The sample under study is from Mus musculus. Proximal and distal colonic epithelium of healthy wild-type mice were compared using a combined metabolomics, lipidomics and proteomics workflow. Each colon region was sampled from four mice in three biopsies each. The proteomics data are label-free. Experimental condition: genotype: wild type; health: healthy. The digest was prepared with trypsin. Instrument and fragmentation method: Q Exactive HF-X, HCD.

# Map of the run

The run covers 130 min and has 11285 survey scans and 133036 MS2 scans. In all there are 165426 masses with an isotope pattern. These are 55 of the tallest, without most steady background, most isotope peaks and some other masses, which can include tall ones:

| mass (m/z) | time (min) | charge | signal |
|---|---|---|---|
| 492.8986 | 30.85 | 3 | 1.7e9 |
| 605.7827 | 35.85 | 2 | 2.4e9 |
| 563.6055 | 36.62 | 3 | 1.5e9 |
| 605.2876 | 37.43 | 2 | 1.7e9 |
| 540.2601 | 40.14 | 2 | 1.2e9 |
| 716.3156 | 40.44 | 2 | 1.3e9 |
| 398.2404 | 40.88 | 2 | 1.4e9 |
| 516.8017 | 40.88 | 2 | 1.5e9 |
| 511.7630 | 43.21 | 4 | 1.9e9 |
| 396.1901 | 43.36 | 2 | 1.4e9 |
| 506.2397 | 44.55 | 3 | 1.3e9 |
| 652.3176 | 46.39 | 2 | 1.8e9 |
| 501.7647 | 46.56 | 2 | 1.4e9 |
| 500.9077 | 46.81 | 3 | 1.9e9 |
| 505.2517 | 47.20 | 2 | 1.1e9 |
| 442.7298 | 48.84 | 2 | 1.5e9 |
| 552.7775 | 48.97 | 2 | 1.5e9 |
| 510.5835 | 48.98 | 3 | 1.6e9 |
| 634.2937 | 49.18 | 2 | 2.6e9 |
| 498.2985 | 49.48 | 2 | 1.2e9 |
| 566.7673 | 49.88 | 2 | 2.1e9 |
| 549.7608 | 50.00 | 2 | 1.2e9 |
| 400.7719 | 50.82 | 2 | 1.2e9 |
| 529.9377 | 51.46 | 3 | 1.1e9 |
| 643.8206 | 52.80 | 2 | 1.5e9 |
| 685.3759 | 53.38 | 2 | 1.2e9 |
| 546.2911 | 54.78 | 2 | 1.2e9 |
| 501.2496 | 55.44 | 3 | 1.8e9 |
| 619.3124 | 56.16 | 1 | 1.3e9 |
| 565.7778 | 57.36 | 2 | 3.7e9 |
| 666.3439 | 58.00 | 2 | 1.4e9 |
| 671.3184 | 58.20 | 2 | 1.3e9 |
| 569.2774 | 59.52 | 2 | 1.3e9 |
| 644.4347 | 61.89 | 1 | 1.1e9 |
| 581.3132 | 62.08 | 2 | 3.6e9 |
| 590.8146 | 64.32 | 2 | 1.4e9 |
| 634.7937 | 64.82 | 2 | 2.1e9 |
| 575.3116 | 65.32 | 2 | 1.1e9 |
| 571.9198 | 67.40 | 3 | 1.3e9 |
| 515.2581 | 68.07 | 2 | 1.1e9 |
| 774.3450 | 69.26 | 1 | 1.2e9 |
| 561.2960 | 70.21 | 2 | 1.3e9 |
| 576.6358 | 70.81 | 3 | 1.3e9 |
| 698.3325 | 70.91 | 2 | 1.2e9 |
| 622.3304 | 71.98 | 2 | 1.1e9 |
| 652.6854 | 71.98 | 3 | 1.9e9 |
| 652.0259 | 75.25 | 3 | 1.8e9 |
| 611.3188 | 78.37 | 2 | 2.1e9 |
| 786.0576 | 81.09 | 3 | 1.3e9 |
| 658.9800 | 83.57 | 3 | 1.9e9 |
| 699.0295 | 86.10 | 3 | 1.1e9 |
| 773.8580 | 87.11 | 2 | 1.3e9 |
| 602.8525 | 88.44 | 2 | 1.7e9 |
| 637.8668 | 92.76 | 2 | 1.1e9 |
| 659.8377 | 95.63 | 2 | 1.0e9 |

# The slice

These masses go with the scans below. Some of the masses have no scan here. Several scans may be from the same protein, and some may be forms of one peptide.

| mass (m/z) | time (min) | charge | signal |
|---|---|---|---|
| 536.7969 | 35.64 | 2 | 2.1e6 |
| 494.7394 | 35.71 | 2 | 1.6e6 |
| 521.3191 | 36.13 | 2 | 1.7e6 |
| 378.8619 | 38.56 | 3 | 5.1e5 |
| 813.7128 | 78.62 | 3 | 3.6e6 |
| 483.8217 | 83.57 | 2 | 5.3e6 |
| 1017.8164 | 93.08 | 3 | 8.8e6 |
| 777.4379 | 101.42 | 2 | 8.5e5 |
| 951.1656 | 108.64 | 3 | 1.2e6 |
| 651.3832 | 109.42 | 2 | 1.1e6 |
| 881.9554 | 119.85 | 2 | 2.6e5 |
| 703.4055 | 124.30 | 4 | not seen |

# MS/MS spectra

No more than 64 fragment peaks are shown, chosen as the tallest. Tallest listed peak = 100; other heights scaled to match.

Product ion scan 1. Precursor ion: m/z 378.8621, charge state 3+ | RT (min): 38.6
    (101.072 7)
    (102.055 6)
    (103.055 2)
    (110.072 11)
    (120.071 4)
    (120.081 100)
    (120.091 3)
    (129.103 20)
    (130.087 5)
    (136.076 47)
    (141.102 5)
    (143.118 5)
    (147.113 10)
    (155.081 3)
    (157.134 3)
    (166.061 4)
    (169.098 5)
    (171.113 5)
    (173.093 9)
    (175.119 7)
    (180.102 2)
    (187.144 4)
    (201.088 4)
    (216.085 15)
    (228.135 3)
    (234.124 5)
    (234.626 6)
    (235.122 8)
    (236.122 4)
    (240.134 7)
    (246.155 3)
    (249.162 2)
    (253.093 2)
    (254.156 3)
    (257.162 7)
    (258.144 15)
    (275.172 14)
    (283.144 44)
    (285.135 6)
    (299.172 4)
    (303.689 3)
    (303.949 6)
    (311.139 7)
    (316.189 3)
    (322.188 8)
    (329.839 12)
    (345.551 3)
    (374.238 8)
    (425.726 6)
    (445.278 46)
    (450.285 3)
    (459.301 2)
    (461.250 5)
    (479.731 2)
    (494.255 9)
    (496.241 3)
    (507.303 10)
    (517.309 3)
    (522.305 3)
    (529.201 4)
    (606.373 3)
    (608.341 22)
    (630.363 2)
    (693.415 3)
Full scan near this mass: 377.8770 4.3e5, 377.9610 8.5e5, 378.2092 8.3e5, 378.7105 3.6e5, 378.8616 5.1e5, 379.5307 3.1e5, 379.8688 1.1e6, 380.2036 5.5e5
Matched peaks:
m/z 175.119: y1
m/z 322.188: y2
m/z 450.285: y3
m/z 507.303: y4
m/z 254.156: y4++
m/z 606.373: y5
m/z 303.689: y5++
m/z 425.726: y7++
m/z 494.255: y8++
m/z 329.839: y8+++
m/z 285.135: b2
m/z 529.201: b4
m/z 102.055: Imm-E
m/z 110.072: Imm-H
m/z 120.081: Imm-F
Top hit: FHDEVGKFR
Assignment confidence: high, 99%
Source protein: ADP-ribosylation factor-binding protein GGA1 (Gga1, Q8R0H9)

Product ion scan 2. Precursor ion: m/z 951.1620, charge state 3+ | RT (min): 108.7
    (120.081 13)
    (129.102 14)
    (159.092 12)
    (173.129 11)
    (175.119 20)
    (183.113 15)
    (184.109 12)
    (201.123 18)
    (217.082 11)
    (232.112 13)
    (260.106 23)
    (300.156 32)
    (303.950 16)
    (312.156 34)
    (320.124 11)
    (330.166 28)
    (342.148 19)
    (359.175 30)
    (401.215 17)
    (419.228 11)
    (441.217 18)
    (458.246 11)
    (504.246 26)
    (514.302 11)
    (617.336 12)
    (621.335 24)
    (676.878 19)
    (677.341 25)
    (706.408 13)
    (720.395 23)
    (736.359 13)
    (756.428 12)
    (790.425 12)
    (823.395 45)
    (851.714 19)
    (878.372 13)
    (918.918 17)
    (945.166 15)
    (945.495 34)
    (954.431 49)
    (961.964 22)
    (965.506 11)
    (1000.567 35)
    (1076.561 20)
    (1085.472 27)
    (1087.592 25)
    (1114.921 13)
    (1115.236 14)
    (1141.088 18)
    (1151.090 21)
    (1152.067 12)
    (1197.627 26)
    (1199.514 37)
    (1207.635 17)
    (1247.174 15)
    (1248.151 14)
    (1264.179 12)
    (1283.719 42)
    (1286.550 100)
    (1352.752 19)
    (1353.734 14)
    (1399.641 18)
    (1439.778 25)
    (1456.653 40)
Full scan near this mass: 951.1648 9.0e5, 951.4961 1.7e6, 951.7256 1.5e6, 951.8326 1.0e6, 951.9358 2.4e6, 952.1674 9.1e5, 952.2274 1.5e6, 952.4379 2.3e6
Matched peaks:
m/z 175.119: y1
m/z 401.215: y3
m/z 514.302: y4
m/z 756.428: y6
m/z 1352.752: y11
m/z 676.878: y11++
m/z 1439.778: y12
m/z 720.395: y12++
m/z 1076.561: y18++
m/z 1141.088: y19++
m/z 1197.627: y20++
m/z 1247.174: y21++
m/z 260.106: b2
m/z 359.175: b3
m/z 458.246: b4
m/z 342.148: b3-NH3
m/z 441.217: b4-NH3
m/z 232.112: a2
m/z 945.166: p-H2O+++
m/z 945.495: p-NH3+++
Top hit: QMVVLEDELQNISPEELKLELPER
Assignment confidence: fairly high, 90%
Source protein: Glia maturation factor gamma (Gmfg, Q9ERL7)

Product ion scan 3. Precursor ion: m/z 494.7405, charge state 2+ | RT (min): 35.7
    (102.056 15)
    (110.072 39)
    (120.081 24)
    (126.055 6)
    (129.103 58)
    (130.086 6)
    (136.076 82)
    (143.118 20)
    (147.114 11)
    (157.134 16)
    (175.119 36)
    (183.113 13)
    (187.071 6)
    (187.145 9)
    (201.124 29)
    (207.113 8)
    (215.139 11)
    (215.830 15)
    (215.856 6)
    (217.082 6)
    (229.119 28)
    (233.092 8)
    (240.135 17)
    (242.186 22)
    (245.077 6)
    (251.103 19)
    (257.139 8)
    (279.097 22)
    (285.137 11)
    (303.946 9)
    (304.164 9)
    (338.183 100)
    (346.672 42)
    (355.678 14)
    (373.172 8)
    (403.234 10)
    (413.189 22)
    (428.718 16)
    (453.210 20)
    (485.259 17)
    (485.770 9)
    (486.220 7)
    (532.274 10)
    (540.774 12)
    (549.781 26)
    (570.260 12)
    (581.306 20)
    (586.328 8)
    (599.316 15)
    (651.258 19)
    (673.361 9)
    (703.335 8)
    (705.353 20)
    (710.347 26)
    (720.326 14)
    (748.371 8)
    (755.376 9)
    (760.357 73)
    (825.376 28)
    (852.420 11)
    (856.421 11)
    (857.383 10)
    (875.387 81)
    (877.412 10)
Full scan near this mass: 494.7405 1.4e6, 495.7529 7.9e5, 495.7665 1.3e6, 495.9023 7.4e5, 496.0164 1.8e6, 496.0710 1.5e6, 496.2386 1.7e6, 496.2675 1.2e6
Matched peaks:
m/z 175.119: y1
m/z 403.234: y3
m/z 532.274: y4
m/z 703.335: y6
m/z 760.357: y7
m/z 875.387: y8
m/z 229.119: b2
m/z 857.383: y8-H2O
m/z 201.124: a2
m/z 102.056: Imm-E
Top hit: IDGGNELDR
Assignment confidence: high, 99%
Source protein: Lipopolysaccharide-responsive and beige-like anchor protein (Lrba, Q9ESE1)

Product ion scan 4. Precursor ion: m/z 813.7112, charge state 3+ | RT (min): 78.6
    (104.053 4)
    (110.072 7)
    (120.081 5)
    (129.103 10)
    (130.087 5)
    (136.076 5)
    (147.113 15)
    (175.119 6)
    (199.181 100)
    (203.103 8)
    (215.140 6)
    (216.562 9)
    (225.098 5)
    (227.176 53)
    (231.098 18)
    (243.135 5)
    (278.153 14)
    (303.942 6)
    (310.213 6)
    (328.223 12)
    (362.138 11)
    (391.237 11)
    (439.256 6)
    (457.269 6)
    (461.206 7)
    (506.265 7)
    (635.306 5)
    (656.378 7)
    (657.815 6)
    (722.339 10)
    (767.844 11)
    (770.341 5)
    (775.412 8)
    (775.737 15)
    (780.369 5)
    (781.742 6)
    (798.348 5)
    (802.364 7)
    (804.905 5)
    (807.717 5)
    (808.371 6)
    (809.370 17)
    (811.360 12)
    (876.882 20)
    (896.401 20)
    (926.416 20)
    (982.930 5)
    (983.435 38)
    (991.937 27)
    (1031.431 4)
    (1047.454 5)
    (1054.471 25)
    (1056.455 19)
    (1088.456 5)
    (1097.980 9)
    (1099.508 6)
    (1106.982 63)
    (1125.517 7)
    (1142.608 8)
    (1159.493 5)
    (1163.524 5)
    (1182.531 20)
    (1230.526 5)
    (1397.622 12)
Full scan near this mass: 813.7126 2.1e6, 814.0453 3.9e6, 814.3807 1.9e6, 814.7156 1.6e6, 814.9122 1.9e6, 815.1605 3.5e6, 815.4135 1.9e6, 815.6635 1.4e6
Matched peaks:
m/z 147.113: y1
m/z 278.153: y2
m/z 391.237: y3
m/z 506.265: y4
m/z 635.306: y5
m/z 722.339: y6
m/z 809.370: y7
m/z 896.401: y8
m/z 983.435: y9
m/z 1054.471: y10
m/z 1125.517: y11
m/z 1182.531: y12
m/z 1397.622: y14
m/z 767.844: y15++
m/z 811.360: y16++
m/z 876.882: y17++
m/z 926.416: y18++
m/z 991.937: y19++
m/z 1056.455: y20++
m/z 1106.982: y21++
m/z 1163.524: y22++
m/z 227.176: b2
m/z 328.223: b3
m/z 457.269: b4
m/z 657.815: b12++
m/z 129.103: y1-H2O
m/z 130.087: y1-NH3
m/z 982.930: y19-H2O++
m/z 1047.454: y20-H2O++
m/z 1097.980: y21-H2O++
m/z 310.213: b3-H2O
m/z 439.256: b4-H2O
m/z 199.181: a2
m/z 807.717: p-H2O+++
m/z 203.103: TE-CO internal
m/z 215.140: LT internal
m/z 225.098: SH internal
m/z 231.098: TE internal
m/z 362.138: TEM internal
m/z 461.206: TEMV internal
m/z 104.053: Imm-M
m/z 110.072: Imm-H
Top hit: LLTEMVMSHSQGAASSSSEDLMK
Assignment confidence: high, 99%
Source protein: ADP-ribosylation factor-binding protein GGA1 (Gga1, Q8R0H9)

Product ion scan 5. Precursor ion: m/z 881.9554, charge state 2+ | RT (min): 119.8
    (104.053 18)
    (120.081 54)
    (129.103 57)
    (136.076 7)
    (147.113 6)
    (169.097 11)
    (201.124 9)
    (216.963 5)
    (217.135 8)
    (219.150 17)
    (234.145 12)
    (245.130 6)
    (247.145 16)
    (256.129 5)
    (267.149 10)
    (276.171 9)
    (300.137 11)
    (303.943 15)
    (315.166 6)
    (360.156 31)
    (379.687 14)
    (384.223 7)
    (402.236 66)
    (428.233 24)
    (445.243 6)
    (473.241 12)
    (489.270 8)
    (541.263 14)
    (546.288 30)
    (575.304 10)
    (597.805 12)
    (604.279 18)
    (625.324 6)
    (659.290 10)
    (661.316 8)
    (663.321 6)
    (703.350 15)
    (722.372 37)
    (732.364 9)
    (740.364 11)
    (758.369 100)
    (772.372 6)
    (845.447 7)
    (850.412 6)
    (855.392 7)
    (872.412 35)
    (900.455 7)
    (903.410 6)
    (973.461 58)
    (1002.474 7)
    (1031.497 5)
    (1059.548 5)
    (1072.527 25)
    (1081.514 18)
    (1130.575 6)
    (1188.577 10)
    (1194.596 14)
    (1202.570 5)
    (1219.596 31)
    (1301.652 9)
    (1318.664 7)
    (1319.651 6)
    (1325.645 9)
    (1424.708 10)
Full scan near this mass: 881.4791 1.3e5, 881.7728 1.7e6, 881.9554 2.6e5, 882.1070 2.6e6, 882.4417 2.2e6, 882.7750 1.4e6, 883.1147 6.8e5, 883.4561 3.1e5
Matched peaks:
m/z 489.270: y4
m/z 732.364: y6
m/z 845.447: y7
m/z 1059.548: y9
m/z 1188.577: y10
m/z 1301.652: y11
m/z 315.166: b4
m/z 900.455: b9-H2O
m/z 120.081: Imm-F
Top hit: GGVTFLEDVLNEVQSR
Assignment confidence: fairly high, 90%
Source protein: Probable arginine--tRNA ligase, mitochondrial (Rars2, Q3U186)

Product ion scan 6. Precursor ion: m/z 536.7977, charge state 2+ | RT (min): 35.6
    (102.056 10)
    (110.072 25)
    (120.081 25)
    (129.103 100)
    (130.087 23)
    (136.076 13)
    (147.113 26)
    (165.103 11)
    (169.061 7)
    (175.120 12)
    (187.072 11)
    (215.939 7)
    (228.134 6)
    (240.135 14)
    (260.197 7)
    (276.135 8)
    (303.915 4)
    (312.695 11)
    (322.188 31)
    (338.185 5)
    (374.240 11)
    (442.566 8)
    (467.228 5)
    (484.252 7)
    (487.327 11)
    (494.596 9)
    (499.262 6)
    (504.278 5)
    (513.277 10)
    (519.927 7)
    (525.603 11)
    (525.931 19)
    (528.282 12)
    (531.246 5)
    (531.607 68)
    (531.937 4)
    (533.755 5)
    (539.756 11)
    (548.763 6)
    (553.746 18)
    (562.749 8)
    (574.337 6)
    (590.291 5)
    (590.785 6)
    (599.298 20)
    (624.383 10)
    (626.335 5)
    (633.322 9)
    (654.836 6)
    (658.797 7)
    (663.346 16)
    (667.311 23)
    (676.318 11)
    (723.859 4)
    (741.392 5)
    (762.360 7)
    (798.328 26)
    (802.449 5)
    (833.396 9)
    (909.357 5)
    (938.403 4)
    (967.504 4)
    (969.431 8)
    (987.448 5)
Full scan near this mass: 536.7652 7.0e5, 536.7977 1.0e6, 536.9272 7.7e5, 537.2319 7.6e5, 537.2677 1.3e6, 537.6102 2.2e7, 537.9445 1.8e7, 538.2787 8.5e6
Matched peaks:
m/z 175.120: y1
m/z 574.337: y5
m/z 802.449: y7
m/z 499.262: b4
m/z 528.282: p-NH3++
Top hit: NRIDIANTR
Assignment confidence: low, 60%
Runners-up: M(+15.99)KPAPGTGGLK [very low, 10%]; other [very low, 30%]
Source protein: Synaptosomal-associated protein 23 (Snap23, O09044), if the peptide is right

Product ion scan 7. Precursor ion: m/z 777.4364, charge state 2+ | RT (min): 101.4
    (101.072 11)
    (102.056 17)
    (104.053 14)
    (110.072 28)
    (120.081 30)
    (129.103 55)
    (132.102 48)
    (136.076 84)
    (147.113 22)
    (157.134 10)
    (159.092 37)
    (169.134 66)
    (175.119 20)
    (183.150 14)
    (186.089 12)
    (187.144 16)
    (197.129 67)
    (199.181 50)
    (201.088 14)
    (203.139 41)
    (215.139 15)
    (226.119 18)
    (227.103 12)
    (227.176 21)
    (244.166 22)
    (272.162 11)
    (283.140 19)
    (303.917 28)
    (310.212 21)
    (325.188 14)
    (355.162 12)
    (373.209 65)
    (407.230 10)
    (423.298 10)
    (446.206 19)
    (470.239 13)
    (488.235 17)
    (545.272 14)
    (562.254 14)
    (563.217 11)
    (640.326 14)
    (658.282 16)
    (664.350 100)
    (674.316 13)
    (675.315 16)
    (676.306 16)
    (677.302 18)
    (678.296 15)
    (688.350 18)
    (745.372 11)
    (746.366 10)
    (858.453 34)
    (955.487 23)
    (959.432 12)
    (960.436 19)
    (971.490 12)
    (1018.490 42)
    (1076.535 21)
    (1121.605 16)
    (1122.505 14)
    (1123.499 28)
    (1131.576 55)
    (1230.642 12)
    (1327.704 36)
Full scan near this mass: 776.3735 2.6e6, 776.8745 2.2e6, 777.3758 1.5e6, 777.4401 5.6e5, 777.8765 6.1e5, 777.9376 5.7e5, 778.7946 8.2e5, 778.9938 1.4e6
Matched peaks:
m/z 147.113: y1
m/z 373.209: y3
m/z 488.235: y4
m/z 688.350: y6
m/z 858.453: y8
m/z 1018.490: y9
m/z 1131.576: y10
m/z 1230.642: y11
m/z 1327.704: y12
m/z 664.350: y12++
m/z 227.176: b2
m/z 423.298: b4
m/z 129.103: y1-H2O
m/z 199.181: a2
m/z 272.162: GLT internal
m/z 310.212: LPV internal
m/z 102.056: Imm-E
Top hit: ILPVLC(+57.02)GLTVDPEK
Assignment confidence: high, 99%
Source protein: N-terminal kinase-like protein (Scyl1, Q9EQC5)

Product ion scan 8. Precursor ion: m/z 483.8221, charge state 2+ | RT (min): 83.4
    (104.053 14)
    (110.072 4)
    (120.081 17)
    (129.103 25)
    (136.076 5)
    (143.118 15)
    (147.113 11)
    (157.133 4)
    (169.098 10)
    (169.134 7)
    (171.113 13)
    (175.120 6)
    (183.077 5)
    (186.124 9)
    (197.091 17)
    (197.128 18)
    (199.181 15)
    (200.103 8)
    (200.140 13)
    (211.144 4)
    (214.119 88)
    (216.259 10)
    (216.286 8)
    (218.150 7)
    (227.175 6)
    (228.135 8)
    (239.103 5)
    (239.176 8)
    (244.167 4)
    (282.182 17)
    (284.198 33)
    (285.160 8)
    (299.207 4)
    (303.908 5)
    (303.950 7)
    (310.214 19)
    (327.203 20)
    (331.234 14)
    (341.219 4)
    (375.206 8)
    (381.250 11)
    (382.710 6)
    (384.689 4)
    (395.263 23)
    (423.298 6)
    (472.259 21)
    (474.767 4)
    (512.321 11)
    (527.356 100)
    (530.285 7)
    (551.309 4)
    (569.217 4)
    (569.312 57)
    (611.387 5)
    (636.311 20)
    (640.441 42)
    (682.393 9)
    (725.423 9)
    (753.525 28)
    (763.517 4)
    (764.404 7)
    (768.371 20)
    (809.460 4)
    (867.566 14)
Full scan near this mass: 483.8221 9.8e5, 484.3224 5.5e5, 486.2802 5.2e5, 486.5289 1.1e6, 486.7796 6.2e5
Matched peaks:
m/z 147.113: y1
m/z 218.150: y2
m/z 331.234: y3
m/z 527.356: y5
m/z 640.441: y6
m/z 753.525: y7
m/z 867.566: y8
m/z 214.119: b2
m/z 327.203: b3
m/z 129.103: y1-H2O
m/z 200.140: y2-H2O
m/z 197.091: b2-NH3
m/z 186.124: a2
m/z 299.207: a3
m/z 284.198: VIA internal
m/z 310.214: IPV internal
m/z 341.219: NII internal
m/z 381.250: PVIA internal
m/z 423.298: IIPV internal
Top hit: VNIIPVIAK
Assignment confidence: high, 99%
Source protein: Septin-6 (Septin6, Q9R1T4) (or a close relative)

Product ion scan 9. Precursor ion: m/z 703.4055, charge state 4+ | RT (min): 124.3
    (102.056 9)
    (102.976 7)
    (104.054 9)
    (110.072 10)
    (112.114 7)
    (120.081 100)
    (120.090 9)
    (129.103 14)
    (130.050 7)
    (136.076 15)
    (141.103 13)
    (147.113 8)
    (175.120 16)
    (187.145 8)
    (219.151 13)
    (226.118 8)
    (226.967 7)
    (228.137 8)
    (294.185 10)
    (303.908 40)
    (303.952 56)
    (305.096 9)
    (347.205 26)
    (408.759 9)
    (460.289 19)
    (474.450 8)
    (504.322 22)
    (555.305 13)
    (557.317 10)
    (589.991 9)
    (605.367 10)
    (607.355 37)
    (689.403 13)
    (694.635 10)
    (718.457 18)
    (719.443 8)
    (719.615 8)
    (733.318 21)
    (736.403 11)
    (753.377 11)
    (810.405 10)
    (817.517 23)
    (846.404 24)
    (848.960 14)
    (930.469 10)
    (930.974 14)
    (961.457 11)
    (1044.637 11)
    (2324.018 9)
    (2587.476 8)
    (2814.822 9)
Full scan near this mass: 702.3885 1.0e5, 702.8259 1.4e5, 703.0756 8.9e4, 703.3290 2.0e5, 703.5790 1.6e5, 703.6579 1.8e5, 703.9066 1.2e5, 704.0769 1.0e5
Matched peaks:
m/z 147.113: y1
m/z 294.185: y2
m/z 504.322: y4
m/z 605.367: y5
m/z 718.457: y6
m/z 817.517: y7
m/z 1044.637: y10
m/z 408.759: b7++
m/z 689.403: b12++
m/z 129.103: y1-H2O
m/z 228.137: GAV internal
m/z 102.056: Imm-E
m/z 110.072: Imm-H
m/z 120.081: Imm-F
Top hit: HKVLPQLLTAFEFGNAGAVVLTPLFK
Assignment confidence: fairly high, 90%
Source protein: N-terminal kinase-like protein (Scyl1, Q9EQC5)

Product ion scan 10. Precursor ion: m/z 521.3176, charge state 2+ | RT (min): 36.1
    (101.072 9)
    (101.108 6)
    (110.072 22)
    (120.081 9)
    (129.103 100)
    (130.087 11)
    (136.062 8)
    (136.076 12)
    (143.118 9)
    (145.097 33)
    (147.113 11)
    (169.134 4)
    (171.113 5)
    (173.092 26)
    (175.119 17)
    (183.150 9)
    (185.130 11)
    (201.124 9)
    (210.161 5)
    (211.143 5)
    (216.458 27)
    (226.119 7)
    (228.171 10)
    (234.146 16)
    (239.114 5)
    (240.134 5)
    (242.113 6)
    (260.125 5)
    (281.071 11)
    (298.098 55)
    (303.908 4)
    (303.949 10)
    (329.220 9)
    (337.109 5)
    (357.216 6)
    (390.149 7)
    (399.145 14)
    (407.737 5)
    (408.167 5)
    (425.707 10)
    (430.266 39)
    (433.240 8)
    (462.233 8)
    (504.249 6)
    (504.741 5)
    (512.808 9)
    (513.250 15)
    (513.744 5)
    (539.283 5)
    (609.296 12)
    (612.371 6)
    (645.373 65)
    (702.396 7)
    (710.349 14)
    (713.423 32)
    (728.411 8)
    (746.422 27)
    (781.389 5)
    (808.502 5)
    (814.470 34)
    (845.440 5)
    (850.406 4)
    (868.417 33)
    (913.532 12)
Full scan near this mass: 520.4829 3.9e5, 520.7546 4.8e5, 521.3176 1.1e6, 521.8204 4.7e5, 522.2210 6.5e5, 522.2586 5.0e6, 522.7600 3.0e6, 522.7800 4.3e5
Matched peaks:
m/z 147.113: y1
m/z 234.146: y2
m/z 430.266: y4
m/z 713.423: y7
m/z 357.216: y7++
m/z 814.470: y8
m/z 407.737: y8++
m/z 913.532: y9
m/z 228.171: b2
m/z 329.220: b3
m/z 612.371: b6
m/z 808.502: b8
m/z 129.103: y1-H2O
m/z 130.087: y1-NH3
m/z 210.161: b2-H2O
m/z 211.143: b2-NH3
m/z 101.108: a1
m/z 512.808: p-NH3++
Top hit: KVTPSVPVSK
Assignment confidence: high, 99%
Source protein: Lipopolysaccharide-responsive and beige-like anchor protein (Lrba, Q9ESE1)

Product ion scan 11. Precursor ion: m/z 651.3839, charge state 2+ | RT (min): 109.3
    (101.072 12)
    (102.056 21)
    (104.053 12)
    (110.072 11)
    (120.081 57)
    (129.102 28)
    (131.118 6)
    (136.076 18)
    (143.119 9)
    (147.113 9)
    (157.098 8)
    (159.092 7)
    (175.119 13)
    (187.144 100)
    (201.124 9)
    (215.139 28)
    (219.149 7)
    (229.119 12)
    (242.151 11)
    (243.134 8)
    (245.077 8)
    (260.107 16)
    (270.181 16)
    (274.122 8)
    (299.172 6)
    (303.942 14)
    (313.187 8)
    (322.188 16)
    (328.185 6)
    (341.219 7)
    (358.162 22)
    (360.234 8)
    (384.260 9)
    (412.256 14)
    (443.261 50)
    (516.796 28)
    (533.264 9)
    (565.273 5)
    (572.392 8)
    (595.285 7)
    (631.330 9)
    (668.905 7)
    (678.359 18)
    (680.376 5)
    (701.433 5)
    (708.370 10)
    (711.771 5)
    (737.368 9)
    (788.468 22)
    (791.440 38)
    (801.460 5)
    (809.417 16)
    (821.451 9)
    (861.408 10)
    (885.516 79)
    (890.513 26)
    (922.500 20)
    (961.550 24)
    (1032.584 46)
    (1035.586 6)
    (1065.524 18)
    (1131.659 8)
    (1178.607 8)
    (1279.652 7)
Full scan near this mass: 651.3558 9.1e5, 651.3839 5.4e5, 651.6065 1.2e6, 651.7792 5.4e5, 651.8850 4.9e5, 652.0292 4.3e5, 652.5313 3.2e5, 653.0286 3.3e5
Matched peaks:
m/z 175.119: y1
m/z 322.188: y2
m/z 565.273: y4
m/z 678.359: y5
m/z 791.440: y6
m/z 890.513: y7
m/z 961.550: y8
m/z 1032.584: y9
m/z 516.796: y9++
m/z 157.098: b2
m/z 270.181: b3
m/z 341.219: b4
m/z 412.256: b5
m/z 129.102: a2
m/z 384.260: a5
m/z 242.151: GLA internal
m/z 313.187: GLAA internal
m/z 101.072: Imm-Q
m/z 120.081: Imm-F
Top hit: VGLAAVIIQDFR
Assignment confidence: high, 99%
Source protein: Probable arginine--tRNA ligase, mitochondrial (Rars2, Q3U186)

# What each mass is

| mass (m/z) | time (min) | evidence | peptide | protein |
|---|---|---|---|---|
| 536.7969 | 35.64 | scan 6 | NRIDIANTR (uncertain) | Snap23, if the peptide is right |
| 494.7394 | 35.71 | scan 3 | IDGGNELDR | Lrba |
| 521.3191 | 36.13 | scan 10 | KVTPSVPVSK | Lrba |
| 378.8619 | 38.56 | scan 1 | FHDEVGKFR | Gga1 |
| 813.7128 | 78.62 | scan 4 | LLTEMVMSHSQGAASSSSEDLMK | Gga1 |
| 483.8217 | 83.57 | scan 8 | VNIIPVIAK | Septin6 (or a close relative) |
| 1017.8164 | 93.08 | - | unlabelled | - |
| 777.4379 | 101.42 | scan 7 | ILPVLC(+57.02)GLTVDPEK | Scyl1 |
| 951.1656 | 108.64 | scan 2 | QMVVLEDELQNISPEELKLELPER | Gmfg |
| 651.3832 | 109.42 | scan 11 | VGLAAVIIQDFR | Rars2 |
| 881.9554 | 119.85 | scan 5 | GGVTFLEDVLNEVQSR | Rars2 |
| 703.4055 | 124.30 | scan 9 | HKVLPQLLTAFEFGNAGAVVLTPLFK | Scyl1 |

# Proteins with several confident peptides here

- Scans 1 and 4: 2 peptides of ADP-ribosylation factor-binding protein GGA1 (Gga1, Q8R0H9). These scans cover residues 81-89 and 227-249 of its 635 residues.
- Scans 3 and 10: 2 peptides of Lipopolysaccharide-responsive and beige-like anchor protein (Lrba, Q9ESE1). These scans cover residues 1659-1677 of its 2856 residues.
- Scans 5 and 11: 2 peptides of Probable arginine--tRNA ligase, mitochondrial (Rars2, Q3U186). These scans cover residues 388-403 and 427-438 of its 578 residues.
- Scans 7 and 9: 2 peptides of N-terminal kinase-like protein (Scyl1, Q9EQC5). These scans cover residues 311-336 and 507-520 of its 806 residues.